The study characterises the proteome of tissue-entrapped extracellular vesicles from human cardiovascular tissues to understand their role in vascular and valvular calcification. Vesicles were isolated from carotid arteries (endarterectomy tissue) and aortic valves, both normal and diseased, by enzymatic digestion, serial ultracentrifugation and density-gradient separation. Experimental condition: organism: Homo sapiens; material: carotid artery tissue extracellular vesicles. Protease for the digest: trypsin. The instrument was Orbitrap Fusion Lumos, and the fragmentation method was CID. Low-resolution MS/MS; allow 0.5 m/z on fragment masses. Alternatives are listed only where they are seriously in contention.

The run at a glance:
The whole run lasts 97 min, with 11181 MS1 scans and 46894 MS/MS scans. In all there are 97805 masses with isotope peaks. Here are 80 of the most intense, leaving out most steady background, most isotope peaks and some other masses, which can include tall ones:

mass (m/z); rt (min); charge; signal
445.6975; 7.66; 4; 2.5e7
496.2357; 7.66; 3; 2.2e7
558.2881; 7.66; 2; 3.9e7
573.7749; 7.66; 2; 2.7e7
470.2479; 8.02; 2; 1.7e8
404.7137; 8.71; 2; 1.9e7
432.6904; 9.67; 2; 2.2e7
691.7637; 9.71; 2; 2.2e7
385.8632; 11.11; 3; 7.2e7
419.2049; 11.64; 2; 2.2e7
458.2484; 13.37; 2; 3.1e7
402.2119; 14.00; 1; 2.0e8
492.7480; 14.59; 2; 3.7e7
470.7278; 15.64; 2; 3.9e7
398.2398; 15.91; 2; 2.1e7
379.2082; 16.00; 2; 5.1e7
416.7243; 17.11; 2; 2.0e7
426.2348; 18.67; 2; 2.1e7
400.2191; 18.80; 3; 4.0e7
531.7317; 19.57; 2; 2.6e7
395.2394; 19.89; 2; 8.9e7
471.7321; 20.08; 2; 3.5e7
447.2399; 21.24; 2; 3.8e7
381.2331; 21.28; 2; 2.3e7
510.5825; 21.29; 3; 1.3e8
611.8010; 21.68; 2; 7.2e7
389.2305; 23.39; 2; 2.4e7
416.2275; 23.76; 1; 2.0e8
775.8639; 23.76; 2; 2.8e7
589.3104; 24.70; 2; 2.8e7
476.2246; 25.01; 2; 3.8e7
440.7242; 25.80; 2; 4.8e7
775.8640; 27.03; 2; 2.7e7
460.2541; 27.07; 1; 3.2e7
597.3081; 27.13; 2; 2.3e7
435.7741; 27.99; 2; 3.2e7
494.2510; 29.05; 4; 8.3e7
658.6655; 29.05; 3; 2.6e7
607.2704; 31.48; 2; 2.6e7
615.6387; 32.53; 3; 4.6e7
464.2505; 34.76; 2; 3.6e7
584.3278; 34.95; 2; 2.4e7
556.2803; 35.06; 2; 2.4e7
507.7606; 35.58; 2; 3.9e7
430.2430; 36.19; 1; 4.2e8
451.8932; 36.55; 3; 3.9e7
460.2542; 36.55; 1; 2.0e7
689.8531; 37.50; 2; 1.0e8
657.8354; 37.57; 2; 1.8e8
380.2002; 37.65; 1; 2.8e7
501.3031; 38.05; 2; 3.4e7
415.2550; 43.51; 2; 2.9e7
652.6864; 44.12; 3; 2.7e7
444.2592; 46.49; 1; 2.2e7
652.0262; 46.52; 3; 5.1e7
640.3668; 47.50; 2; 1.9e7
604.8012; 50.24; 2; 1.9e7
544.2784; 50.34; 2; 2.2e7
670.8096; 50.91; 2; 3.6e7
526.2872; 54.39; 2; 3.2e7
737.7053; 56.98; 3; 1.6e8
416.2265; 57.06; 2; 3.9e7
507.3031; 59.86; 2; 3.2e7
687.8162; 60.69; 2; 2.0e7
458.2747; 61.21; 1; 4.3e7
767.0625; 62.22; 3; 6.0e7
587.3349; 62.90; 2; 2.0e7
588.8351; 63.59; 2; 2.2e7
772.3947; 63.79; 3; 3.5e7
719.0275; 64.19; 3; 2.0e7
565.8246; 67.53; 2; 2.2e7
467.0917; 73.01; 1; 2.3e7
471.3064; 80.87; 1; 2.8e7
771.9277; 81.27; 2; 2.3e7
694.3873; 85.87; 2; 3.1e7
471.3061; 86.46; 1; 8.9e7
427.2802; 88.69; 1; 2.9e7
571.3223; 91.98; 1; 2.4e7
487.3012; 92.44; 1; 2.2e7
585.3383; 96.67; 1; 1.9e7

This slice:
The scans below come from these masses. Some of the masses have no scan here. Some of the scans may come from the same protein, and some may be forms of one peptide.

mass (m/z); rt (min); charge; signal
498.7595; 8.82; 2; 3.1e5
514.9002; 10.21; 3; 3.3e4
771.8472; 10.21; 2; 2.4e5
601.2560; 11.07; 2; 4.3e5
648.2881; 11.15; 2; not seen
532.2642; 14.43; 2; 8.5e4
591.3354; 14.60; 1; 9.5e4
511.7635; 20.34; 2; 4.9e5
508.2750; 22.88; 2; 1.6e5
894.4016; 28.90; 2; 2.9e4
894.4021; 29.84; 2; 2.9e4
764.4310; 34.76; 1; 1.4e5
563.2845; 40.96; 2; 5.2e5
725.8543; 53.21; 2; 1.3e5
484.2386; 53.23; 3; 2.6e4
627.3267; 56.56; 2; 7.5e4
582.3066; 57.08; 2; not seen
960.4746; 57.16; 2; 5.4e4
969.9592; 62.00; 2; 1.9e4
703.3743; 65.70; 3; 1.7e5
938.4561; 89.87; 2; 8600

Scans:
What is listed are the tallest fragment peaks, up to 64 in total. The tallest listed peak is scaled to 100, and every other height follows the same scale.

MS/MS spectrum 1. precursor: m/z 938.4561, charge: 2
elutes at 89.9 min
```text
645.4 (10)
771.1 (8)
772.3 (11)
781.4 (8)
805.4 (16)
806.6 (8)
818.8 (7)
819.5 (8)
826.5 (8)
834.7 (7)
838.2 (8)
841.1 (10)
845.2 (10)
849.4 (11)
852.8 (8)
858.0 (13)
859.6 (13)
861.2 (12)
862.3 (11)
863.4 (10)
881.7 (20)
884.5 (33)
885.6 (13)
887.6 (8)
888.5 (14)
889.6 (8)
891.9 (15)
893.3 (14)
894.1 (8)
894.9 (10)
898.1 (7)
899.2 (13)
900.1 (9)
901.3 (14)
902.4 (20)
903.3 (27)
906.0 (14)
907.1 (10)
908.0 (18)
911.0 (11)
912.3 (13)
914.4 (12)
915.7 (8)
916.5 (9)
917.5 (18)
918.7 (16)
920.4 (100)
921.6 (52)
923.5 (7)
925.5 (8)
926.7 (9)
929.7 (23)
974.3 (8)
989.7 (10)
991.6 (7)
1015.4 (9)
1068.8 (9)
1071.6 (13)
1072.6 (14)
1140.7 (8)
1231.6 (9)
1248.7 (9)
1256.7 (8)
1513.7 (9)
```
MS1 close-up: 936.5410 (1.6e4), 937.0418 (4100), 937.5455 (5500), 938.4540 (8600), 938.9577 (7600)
Top candidate: TP(ox)M(ox)GLLLEALGQEQEAGS
Certainty: 35%
Protein: PRA1 family protein 2 (PRAF2, O60831), if the peptide is right
Fragment matches: 929.7 p-H2O^2; 805.4 y_8; 859.6 a_8; 1071.6 b_10; 645.4 b_6; 989.7 y_10; 1231.6 y_12; 1513.7 b_14; 887.6 b_8; 806.6 y_8 M+1; 1256.7 b_12

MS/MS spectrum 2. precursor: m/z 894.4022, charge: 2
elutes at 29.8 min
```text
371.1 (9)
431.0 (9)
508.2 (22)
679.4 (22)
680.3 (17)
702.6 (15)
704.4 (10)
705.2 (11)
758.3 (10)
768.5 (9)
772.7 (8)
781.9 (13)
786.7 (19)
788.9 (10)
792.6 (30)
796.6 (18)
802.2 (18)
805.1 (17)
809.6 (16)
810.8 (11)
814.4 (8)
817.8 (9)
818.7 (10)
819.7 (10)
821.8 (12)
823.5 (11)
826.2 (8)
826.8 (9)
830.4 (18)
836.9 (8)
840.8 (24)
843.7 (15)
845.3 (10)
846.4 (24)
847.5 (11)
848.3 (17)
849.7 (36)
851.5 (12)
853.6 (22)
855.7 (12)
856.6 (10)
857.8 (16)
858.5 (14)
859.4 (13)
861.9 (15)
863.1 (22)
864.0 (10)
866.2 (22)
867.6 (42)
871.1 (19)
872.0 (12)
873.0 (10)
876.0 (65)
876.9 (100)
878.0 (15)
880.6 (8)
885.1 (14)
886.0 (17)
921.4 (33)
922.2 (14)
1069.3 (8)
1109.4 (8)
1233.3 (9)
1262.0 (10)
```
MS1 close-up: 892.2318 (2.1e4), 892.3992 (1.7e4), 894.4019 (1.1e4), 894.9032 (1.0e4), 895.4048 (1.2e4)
Top candidate: M(ox)TNGAM(diox)NVEIGNPTYK
Certainty: 35%
Protein: Prolow-density lipoprotein receptor-related protein 1 (LRP1, Q07954), if the peptide is right
Fragment matches: 867.6 b_8; 921.4 y_8; 792.6 y_7; 508.2 y_4; 679.4 y_6; 922.2 y_8 M+1; 768.5 b_7; 1109.4 b_10

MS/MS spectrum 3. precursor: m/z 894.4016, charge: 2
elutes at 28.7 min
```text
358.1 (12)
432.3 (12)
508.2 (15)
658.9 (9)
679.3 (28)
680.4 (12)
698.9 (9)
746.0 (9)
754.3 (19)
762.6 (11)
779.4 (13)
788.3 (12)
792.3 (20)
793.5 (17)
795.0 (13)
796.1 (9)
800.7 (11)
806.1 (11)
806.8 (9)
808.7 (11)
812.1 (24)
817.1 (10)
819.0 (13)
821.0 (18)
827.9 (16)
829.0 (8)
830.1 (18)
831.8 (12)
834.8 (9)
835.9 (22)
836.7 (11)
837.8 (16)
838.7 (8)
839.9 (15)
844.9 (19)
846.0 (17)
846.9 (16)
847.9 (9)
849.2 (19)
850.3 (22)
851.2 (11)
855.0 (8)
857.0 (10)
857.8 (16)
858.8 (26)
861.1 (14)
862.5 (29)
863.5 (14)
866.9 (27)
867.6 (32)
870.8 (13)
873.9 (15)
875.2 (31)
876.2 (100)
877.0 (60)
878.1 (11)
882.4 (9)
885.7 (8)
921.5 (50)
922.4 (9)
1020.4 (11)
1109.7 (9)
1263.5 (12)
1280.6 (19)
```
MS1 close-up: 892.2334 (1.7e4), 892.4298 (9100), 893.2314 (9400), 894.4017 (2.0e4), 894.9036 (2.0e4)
Top candidate: M(diox)TNGAM(ox)NVEIGNPTYK
Certainty: 35%
Protein: Prolow-density lipoprotein receptor-related protein 1 (LRP1, Q07954), if the peptide is right
Fragment matches: 921.5 y_8; 867.6 b_8; 679.3 y_6; 850.3 b_8-NH3; 792.3 y_7; 1280.6 b_12; 849.2 b_8-H2O; 508.2 y_4; 680.4 y_6 M+1; 1263.5 b_12-NH3 or y_11-H2O; 762.6 y_14^2; 851.2 b_8-NH3 M+1; 1020.4 y_9; 922.4 y_8 M+1; 885.7 p-H2O^2

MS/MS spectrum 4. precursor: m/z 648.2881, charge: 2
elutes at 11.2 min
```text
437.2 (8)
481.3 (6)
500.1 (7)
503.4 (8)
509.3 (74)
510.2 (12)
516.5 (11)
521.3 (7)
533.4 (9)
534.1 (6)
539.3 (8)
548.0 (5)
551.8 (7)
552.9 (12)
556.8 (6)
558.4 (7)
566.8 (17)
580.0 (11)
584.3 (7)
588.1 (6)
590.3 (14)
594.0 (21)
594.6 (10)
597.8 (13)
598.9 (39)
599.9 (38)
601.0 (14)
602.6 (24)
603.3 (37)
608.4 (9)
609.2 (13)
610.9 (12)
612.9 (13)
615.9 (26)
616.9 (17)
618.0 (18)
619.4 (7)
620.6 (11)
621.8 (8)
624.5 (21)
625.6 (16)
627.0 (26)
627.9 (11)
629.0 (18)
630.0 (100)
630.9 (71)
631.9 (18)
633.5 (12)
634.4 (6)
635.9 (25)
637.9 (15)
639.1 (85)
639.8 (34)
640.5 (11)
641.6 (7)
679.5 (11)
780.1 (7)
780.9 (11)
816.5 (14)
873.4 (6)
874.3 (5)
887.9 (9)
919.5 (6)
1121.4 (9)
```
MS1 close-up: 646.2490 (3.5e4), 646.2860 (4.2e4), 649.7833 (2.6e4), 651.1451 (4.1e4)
Top candidate: YDGSGHM(diox)EVLR
Certainty: 90%
Protein: Prolow-density lipoprotein receptor-related protein 1 (LRP1, Q07954)
Fragment matches: 639.1 p-H2O^2; 509.3 y_9^2; 566.8 y_10^2; 816.5 y_6; 516.5 y_4; 679.5 y_5; 1121.4 b_10; 437.2 y_7^2; 780.1 b_7; 873.4 y_7

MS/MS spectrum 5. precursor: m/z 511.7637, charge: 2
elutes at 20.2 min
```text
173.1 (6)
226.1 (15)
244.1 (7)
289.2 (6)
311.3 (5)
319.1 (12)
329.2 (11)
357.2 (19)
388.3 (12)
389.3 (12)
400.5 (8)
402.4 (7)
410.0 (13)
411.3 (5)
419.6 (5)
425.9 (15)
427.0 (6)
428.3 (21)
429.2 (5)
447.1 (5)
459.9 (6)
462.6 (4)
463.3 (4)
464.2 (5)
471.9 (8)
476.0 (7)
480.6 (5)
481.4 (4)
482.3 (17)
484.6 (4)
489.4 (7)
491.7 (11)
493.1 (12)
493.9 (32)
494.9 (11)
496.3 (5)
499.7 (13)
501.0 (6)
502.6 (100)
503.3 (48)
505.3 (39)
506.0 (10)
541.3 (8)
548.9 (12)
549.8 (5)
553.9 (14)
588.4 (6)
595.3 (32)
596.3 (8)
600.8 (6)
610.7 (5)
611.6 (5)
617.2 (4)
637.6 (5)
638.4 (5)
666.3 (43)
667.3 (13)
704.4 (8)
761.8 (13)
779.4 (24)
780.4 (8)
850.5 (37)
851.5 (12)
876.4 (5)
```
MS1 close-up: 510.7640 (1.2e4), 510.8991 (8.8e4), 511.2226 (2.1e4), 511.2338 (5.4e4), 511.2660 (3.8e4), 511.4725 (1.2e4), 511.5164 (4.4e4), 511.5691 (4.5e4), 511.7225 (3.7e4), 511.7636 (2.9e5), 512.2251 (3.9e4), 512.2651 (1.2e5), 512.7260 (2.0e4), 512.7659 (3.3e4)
Top candidate: ATALAIM(diox)GDK
Certainty: 90%
Protein: Prolow-density lipoprotein receptor-related protein 1 (LRP1, Q07954)
Fragment matches: 502.6 p-H2O^2; 666.3 y_6; 850.5 y_8; 595.3 y_5; 779.4 y_7; 428.3 b_5; 357.2 b_4; 482.3 y_4; 226.1 b_3-H2O; 425.9 y_8^2; 667.3 y_6 M+1; 851.5 y_8 M+1; 319.1 y_3; 329.2 a_4; 704.4 b_7; 596.3 y_5 M+1; 780.4 y_7 M+1; 541.3 b_6; 173.1 b_2; 876.4 b_9; 464.2 y_4-H2O; 429.2 b_5 M+1

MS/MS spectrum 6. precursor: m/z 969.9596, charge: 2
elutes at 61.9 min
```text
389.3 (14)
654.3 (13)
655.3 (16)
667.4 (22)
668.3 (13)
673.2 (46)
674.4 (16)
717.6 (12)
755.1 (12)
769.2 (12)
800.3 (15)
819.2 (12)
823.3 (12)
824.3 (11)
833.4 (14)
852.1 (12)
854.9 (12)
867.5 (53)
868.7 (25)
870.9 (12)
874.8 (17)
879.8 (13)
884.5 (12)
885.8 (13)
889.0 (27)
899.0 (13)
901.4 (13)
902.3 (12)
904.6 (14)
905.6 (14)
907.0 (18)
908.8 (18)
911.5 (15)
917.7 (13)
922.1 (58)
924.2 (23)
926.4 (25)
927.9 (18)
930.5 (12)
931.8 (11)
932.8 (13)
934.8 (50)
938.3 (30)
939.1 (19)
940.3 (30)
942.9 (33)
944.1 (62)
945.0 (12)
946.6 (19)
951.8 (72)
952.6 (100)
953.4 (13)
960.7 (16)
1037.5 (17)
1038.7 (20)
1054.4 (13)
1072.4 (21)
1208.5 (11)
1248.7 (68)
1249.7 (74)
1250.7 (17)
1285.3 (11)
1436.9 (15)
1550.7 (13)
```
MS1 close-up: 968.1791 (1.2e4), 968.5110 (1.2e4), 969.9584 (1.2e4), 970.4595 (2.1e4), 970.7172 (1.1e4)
Top candidate: ETGSGGW(ox)PNGLTVDYLEK
Certainty: 30%
Protein: Prolow-density lipoprotein receptor-related protein 1 (LRP1, Q07954), if the peptide is right
Fragment matches: 1248.7 y_11; 867.5 y_7; 673.2 b_7-H2O; 667.4 y_5; 1072.4 b_11; 1037.5 y_9; 389.3 y_3; 905.6 y_17^2; 1550.7 b_15; 1054.4 b_11-H2O; 668.3 y_5 M+1; 884.5 b_9-H2O; 854.9 y_16^2

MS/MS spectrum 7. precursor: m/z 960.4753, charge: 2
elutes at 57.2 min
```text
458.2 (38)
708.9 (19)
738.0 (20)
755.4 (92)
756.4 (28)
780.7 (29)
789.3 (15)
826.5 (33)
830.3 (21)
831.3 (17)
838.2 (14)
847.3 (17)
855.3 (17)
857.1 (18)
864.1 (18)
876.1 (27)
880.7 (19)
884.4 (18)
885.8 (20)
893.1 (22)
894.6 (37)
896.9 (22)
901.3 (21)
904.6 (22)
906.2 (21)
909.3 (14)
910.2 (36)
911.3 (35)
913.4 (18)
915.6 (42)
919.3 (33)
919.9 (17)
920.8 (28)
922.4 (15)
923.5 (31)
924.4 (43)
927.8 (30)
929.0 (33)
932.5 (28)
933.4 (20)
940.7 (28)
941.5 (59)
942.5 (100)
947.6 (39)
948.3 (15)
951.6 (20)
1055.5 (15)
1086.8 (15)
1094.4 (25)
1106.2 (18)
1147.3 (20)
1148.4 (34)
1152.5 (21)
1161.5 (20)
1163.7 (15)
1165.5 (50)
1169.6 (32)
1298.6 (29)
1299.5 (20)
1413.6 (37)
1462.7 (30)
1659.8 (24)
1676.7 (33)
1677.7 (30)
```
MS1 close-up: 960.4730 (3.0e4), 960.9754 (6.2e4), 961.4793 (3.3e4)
Top candidate: LFVM(ox)DENDNAPTVTLPK
Certainty: 99%
Protein: Protocadherin-7 (PCDH7, O60245)
Fragment matches: 755.4 y_7; 1165.5 b_10; 458.2 y_4; 1413.6 y_13; 1148.4 b_10-NH3; 1676.7 b_15; 826.5 y_8; 1169.6 y_11; 923.5 y_9-NH3; 1462.7 b_13; 1677.7 b_15 M+1; 1298.6 y_12; 756.4 y_7 M+1; 1094.4 b_9; 1659.8 y_15; 830.3 y_15^2; 1152.5 y_11-NH3; 1299.5 y_12 M+1; 951.6 p-H2O^2; 1147.3 b_10-H2O; 847.3 b_7-H2O; 1055.5 y_10

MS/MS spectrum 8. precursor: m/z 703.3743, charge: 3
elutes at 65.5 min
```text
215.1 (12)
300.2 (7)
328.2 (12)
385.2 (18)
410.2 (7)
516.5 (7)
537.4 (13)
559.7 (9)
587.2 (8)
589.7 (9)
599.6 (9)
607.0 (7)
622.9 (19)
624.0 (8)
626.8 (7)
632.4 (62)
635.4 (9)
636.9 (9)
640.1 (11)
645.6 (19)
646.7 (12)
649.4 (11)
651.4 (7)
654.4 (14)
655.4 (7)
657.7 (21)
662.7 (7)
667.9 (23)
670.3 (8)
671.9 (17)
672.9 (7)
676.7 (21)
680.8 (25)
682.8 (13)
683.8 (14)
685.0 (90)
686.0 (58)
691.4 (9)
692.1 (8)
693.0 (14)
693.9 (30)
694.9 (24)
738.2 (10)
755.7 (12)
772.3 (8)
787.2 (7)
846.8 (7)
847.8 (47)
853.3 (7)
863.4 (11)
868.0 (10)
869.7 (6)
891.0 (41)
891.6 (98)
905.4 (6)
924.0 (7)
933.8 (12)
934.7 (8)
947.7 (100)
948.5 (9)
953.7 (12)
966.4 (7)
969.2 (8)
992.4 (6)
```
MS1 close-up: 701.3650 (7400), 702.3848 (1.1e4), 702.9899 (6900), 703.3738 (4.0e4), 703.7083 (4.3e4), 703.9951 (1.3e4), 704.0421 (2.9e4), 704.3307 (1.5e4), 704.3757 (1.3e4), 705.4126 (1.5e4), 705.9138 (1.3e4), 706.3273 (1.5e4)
Top candidate: TLISGM(diox)IDEPHAIVVDPLR
Certainty: 90%
Protein: Prolow-density lipoprotein receptor-related protein 1 (LRP1, Q07954)
Fragment matches: 947.7 y_17^2; 632.4 y_17^3; 847.8 y_15^2; 891.0 y_16^2; 680.8 y_12^2; 385.2 y_3; 328.2 b_3; 215.1 b_2; 755.7 b_14^2; 863.4 b_8; 649.4 b_12^2; 635.4 b_6; 599.6 y_5; 992.4 b_9

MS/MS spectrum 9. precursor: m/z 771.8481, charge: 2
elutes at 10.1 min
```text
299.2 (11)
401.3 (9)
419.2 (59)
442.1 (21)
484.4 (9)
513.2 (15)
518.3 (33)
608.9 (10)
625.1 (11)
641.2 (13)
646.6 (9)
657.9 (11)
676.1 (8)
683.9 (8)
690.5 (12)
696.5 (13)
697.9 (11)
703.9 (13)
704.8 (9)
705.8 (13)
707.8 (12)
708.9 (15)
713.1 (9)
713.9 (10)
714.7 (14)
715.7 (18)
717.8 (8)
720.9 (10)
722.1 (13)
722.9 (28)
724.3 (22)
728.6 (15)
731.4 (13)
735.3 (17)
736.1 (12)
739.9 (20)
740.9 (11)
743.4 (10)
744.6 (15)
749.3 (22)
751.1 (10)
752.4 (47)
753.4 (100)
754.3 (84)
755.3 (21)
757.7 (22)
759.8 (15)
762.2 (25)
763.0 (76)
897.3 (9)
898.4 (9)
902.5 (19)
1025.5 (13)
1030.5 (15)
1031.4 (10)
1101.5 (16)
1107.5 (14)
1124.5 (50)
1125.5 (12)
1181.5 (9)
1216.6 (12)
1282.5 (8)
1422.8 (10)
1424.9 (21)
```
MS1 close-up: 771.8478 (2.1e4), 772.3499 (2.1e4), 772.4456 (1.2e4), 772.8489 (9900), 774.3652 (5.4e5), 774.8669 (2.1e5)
Top candidate: M(diox)YDAQQQQVGTNK
Certainty: 90%
Protein: Prolow-density lipoprotein receptor-related protein 1 (LRP1, Q07954)
Fragment matches: 763.0 p-H2O^2; 419.2 y_4; 1124.5 b_9; 518.3 y_5; 442.1 b_3; 902.5 y_8; 1101.5 y_10; 513.2 b_4; 1030.5 y_9; 1107.5 b_9-NH3; 641.2 b_5; 1025.5 b_8; 1216.6 y_11; 690.5 y_12^2; 1125.5 b_9 M+1; 1031.4 y_9 M+1; 608.9 y_11^2; 897.3 b_7; 1181.5 b_10; 1282.5 b_11

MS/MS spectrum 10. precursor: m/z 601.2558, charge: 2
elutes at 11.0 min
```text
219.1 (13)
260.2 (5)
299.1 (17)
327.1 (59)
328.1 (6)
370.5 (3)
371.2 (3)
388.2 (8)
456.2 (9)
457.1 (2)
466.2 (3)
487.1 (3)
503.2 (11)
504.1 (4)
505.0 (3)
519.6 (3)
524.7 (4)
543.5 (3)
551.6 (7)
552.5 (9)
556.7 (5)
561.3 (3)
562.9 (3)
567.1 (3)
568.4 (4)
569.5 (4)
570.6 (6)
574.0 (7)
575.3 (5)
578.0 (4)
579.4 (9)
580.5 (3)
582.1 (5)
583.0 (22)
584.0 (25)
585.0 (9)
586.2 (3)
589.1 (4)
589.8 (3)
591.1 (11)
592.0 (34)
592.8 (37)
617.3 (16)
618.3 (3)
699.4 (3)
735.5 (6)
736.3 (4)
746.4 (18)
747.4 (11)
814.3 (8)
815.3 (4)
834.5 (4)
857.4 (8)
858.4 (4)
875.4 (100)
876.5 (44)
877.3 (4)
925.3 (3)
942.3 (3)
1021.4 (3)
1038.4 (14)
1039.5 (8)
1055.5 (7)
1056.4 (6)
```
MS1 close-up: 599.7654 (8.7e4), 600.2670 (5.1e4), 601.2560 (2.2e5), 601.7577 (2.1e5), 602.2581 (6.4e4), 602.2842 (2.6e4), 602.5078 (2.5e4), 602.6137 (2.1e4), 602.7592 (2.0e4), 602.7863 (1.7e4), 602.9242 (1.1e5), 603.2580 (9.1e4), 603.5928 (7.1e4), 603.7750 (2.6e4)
Top candidate: YM(diox)EENDQLK
Certainty: 90%
Protein: B-cell receptor-associated protein 31 (BCAP31, P51572)
Fragment matches: 875.4 y_7; 327.1 b_2; 876.5 y_7 M+1; 592.0 p-H2O^2; 746.4 y_6; 299.1 a_2; 617.3 y_5; 1038.4 y_8; 503.2 y_4; 747.4 y_6 M+1; 456.2 b_3; 1039.5 y_8 M+1; 388.2 y_3; 857.4 y_7-H2O; 814.3 b_6; 1055.5 b_8; 260.2 y_2; 504.1 y_4 M+1; 815.3 b_6 M+1; 371.2 y_3-NH3; 942.3 b_7; 1021.4 y_8-NH3; 618.3 y_5 M+1; 925.3 b_7-NH3; 567.1 b_4-H2O; 457.1 b_3 M+1

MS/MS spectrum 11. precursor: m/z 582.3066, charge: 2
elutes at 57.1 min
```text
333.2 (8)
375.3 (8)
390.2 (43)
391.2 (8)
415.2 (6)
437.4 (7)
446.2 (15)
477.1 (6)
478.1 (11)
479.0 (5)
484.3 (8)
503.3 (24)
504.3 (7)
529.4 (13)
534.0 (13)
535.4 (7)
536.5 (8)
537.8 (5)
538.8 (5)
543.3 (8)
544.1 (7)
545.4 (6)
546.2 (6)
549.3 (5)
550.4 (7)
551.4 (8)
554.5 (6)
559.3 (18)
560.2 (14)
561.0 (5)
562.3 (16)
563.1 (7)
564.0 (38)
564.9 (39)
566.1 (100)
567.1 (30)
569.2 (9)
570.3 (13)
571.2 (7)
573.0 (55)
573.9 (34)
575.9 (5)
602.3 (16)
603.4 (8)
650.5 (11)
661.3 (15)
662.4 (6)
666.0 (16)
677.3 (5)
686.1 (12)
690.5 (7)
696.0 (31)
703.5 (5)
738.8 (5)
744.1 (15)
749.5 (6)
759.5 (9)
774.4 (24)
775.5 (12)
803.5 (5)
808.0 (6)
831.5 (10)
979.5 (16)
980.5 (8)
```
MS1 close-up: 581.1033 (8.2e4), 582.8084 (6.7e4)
Top candidate: ALDDFVLGSAR
Certainty: 99%
Protein: PRA1 family protein 2 (PRAF2, O60831)
Fragment matches: 573.0 p-H2O^2; 390.2 y_4; 503.3 y_5; 774.4 b_7; 602.3 y_6; 562.3 b_5; 979.5 y_9; 661.3 b_6; 775.5 b_7 M+1; 831.5 b_8; 375.3 y_7^2; 980.5 y_9 M+1; 391.2 y_4 M+1; 333.2 y_3; 603.4 y_6 M+1; 563.1 b_5 M+1; 504.3 y_5 M+1; 749.5 y_7; 415.2 b_4; 662.4 b_6 M+1; 803.5 a_8

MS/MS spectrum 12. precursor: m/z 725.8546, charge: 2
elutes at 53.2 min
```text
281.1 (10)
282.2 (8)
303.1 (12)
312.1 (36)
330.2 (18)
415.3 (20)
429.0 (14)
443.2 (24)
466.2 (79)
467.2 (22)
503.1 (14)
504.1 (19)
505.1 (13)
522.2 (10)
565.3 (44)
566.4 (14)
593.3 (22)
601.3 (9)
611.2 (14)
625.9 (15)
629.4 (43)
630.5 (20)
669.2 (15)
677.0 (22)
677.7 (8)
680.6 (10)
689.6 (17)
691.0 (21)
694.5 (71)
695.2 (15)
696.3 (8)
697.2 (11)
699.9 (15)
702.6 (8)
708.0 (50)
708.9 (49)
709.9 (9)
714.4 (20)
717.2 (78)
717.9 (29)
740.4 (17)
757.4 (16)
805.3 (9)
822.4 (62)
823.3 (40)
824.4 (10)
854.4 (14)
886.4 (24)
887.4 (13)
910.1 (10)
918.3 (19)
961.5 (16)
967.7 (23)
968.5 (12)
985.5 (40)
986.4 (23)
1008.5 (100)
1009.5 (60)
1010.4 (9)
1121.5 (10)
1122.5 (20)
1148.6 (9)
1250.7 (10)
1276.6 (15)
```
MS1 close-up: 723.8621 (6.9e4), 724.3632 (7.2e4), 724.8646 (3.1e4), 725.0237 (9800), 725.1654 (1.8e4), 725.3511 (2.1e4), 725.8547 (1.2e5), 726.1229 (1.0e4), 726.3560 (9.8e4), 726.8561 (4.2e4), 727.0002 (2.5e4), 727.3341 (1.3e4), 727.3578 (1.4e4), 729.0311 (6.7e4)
Top candidate: VTEIWQEVM(diox)QR
Certainty: 90%
Protein: Extracellular superoxide dismutase [Cu-Zn] (SOD3, P08294)
Fragment matches: 1008.5 y_7; 466.2 y_3; 717.2 p-H2O^2; 694.5 y_5; 822.4 y_6; 1009.5 y_7 M+1; 565.3 y_4; 629.4 b_5; 985.5 b_8; 823.3 y_6 M+1; 312.1 b_3-H2O; 886.4 b_7; 443.2 b_4; 986.4 b_8 M+1; 467.2 y_3 M+1; 630.5 b_5 M+1; 415.3 a_4; 330.2 b_3; 740.4 b_6-NH3; 757.4 b_6; 1276.6 b_10; 625.9 y_9^2; 566.4 y_4 M+1; 887.4 b_7 M+1; 303.1 y_2; 1121.5 y_8; 1250.7 y_9; 601.3 a_5; 1148.6 b_9; 805.3 y_6-NH3

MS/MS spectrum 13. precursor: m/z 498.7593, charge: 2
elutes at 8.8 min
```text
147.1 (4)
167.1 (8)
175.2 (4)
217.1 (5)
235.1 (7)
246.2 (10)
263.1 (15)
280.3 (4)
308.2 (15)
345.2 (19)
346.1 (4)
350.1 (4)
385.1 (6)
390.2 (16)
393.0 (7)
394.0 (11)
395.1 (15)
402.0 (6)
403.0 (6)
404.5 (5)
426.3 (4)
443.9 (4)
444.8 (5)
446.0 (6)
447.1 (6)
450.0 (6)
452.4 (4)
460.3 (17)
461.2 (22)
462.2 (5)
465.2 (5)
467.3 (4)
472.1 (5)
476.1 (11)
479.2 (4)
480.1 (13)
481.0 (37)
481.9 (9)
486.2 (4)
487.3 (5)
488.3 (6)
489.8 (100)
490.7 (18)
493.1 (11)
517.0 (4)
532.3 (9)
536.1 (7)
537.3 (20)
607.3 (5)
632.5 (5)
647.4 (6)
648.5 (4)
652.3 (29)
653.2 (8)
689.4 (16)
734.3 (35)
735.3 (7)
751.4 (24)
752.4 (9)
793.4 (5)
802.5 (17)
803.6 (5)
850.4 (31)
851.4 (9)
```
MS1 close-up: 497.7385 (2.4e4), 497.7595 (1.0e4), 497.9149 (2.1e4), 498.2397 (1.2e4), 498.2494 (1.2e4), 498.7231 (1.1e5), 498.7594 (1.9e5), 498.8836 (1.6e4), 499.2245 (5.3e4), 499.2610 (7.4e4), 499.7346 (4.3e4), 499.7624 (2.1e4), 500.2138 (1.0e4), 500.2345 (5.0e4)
Top candidate: YSTKGGEVR
Certainty: 60%
Protein: Poly(ADP-ribose) glycohydrolase (PARG, Q86W56), if the peptide is right
Fragment matches: 489.8 p-H2O^2; 537.3 b_5; 460.3 y_4; 480.1 b_4; 175.2 y_1

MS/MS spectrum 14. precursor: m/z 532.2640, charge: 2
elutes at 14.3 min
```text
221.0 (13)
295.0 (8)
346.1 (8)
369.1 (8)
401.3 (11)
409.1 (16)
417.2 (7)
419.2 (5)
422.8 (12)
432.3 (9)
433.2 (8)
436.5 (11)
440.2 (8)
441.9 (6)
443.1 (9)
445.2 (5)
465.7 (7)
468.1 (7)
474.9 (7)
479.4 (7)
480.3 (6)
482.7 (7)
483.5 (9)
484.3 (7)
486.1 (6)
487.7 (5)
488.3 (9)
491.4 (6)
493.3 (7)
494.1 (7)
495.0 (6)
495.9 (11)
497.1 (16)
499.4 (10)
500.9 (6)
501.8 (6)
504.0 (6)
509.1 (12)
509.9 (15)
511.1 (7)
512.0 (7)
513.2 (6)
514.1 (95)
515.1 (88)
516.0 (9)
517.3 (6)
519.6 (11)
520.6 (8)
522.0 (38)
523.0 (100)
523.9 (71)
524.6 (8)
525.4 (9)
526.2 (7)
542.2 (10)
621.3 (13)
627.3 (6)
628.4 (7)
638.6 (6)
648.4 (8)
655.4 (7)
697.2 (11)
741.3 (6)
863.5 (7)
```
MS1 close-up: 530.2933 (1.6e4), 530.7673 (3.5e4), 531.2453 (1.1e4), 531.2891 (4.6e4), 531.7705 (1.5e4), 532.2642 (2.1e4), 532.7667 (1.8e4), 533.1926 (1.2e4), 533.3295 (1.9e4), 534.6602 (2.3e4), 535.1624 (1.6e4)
Top candidate: AENQVLAM(diox)R
Certainty: 85%
Protein: B-cell receptor-associated protein 31 (BCAP31, P51572)
Fragment matches: 523.0 p-H2O^2; 409.1 y_3; 621.3 y_5; 542.2 b_5; 443.1 b_4; 432.3 y_7^2; 655.4 b_6; 627.3 a_6

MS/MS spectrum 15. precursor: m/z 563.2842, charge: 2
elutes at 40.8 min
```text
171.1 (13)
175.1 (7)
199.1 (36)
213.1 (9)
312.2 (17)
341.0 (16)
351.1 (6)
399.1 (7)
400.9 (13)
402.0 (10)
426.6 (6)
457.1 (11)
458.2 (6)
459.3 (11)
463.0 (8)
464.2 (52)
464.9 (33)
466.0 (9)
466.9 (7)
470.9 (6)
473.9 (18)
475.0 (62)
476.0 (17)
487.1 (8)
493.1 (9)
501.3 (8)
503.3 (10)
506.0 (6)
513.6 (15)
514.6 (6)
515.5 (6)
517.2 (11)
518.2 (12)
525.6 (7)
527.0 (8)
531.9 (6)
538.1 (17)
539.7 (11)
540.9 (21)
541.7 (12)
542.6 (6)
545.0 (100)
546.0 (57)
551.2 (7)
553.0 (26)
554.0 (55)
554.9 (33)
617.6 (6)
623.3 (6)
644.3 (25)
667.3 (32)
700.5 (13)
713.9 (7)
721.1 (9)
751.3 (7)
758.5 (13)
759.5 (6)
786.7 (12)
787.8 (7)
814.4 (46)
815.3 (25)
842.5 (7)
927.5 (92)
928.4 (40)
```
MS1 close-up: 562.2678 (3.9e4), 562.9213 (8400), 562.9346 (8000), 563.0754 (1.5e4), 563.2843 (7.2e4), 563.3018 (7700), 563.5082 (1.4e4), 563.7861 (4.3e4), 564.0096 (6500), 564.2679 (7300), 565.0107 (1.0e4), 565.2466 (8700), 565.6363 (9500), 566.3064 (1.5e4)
Top candidate: VVLFEM(diox)EAR
Certainty: 90%
Protein: Copine-3 (CPNE3, O75131)
Fragment matches: 927.5 y_7; 554.0 p-H2O^2; 464.2 y_7^2; 814.4 y_6; 928.4 y_7 M+1; 199.1 b_2; 667.3 y_5; 815.3 y_6 M+1; 538.1 y_4; 312.2 b_3; 171.1 a_2; 459.3 b_4; 751.3 b_6; 175.1 y_1

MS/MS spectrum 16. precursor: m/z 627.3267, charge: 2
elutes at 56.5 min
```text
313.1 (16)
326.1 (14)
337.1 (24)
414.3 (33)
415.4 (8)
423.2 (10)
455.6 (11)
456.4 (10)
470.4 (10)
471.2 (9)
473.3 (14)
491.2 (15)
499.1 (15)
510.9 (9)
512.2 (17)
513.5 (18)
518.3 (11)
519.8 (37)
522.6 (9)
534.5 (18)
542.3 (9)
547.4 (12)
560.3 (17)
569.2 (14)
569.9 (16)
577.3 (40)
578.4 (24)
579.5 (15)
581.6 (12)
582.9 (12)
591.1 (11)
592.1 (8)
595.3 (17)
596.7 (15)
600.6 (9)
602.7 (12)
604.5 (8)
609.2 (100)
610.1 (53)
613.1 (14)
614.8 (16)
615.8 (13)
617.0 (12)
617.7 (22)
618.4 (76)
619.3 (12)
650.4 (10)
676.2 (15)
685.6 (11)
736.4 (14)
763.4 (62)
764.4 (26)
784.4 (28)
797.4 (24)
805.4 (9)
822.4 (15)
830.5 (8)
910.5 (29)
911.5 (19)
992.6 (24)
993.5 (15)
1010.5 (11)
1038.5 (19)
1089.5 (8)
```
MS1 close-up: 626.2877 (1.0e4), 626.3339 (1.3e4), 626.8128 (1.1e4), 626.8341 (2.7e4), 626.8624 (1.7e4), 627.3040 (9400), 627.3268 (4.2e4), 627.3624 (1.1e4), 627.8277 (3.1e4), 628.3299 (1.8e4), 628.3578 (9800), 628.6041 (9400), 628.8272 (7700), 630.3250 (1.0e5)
Top candidate: ETLFSVM(diox)PGLK
Certainty: 90%
Protein: Inter-alpha-trypsin inhibitor heavy chain H4 (ITIH4, Q14624)
Fragment matches: 618.4 p-H2O^2; 763.4 y_7; 577.3 y_5; 414.3 y_4; 910.5 y_8; 764.4 y_7 M+1; 911.5 y_8 M+1; 560.3 b_5-H2O or y_5-NH3; 822.4 b_7-H2O; 491.2 b_4; 676.2 y_6; 473.3 b_4-H2O; 415.4 y_4 M+1; 1089.5 b_10-H2O

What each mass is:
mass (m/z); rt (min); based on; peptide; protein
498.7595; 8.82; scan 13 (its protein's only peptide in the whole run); YSTKGGEVR (uncertain); PARG, if the peptide is right (rests on one peptide)
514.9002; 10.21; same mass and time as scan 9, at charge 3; M(diox)YDAQQQQVGTNK; LRP1
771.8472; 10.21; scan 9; M(diox)YDAQQQQVGTNK; LRP1
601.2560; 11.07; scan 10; YM(diox)EENDQLK; BCAP31
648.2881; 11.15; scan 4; YDGSGHM(diox)EVLR; LRP1
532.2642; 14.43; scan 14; AENQVLAM(diox)R; BCAP31
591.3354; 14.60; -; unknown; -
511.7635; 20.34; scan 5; ATALAIM(diox)GDK; LRP1
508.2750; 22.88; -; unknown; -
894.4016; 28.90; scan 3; M(diox)TNGAM(ox)NVEIGNPTYK (only a guess); LRP1, if the peptide is right
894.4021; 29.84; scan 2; M(ox)TNGAM(diox)NVEIGNPTYK (only a guess); LRP1, if the peptide is right
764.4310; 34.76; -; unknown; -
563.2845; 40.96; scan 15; VVLFEM(diox)EAR; CPNE3
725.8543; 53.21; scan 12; VTEIWQEVM(diox)QR; SOD3
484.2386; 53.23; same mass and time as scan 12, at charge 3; VTEIWQEVM(diox)QR; SOD3
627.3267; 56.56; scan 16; ETLFSVM(diox)PGLK; ITIH4
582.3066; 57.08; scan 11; ALDDFVLGSAR; PRAF2
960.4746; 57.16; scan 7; LFVM(ox)DENDNAPTVTLPK; PCDH7
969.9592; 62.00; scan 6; ETGSGGW(ox)PNGLTVDYLEK (only a guess); LRP1, if the peptide is right
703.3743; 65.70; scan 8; TLISGM(diox)IDEPHAIVVDPLR; LRP1
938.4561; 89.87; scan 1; TP(ox)M(ox)GLLLEALGQEQEAGS (only a guess); PRAF2, if the peptide is right

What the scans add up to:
- Scans 4, 5, 8 and 9: 4 peptides of Prolow-density lipoprotein receptor-related protein 1 (LRP1, Q07954). These scans cover residues 794-806, 1463-1473, 1789-1798 and 3994-4012 of its 4544 residues. Scans 2, 3 and 6 may belong here too.
- Scans 10 and 14: 2 peptides of B-cell receptor-associated protein 31 (BCAP31, P51572). These scans cover residues 150-158 and 205-213 of its 246 residues.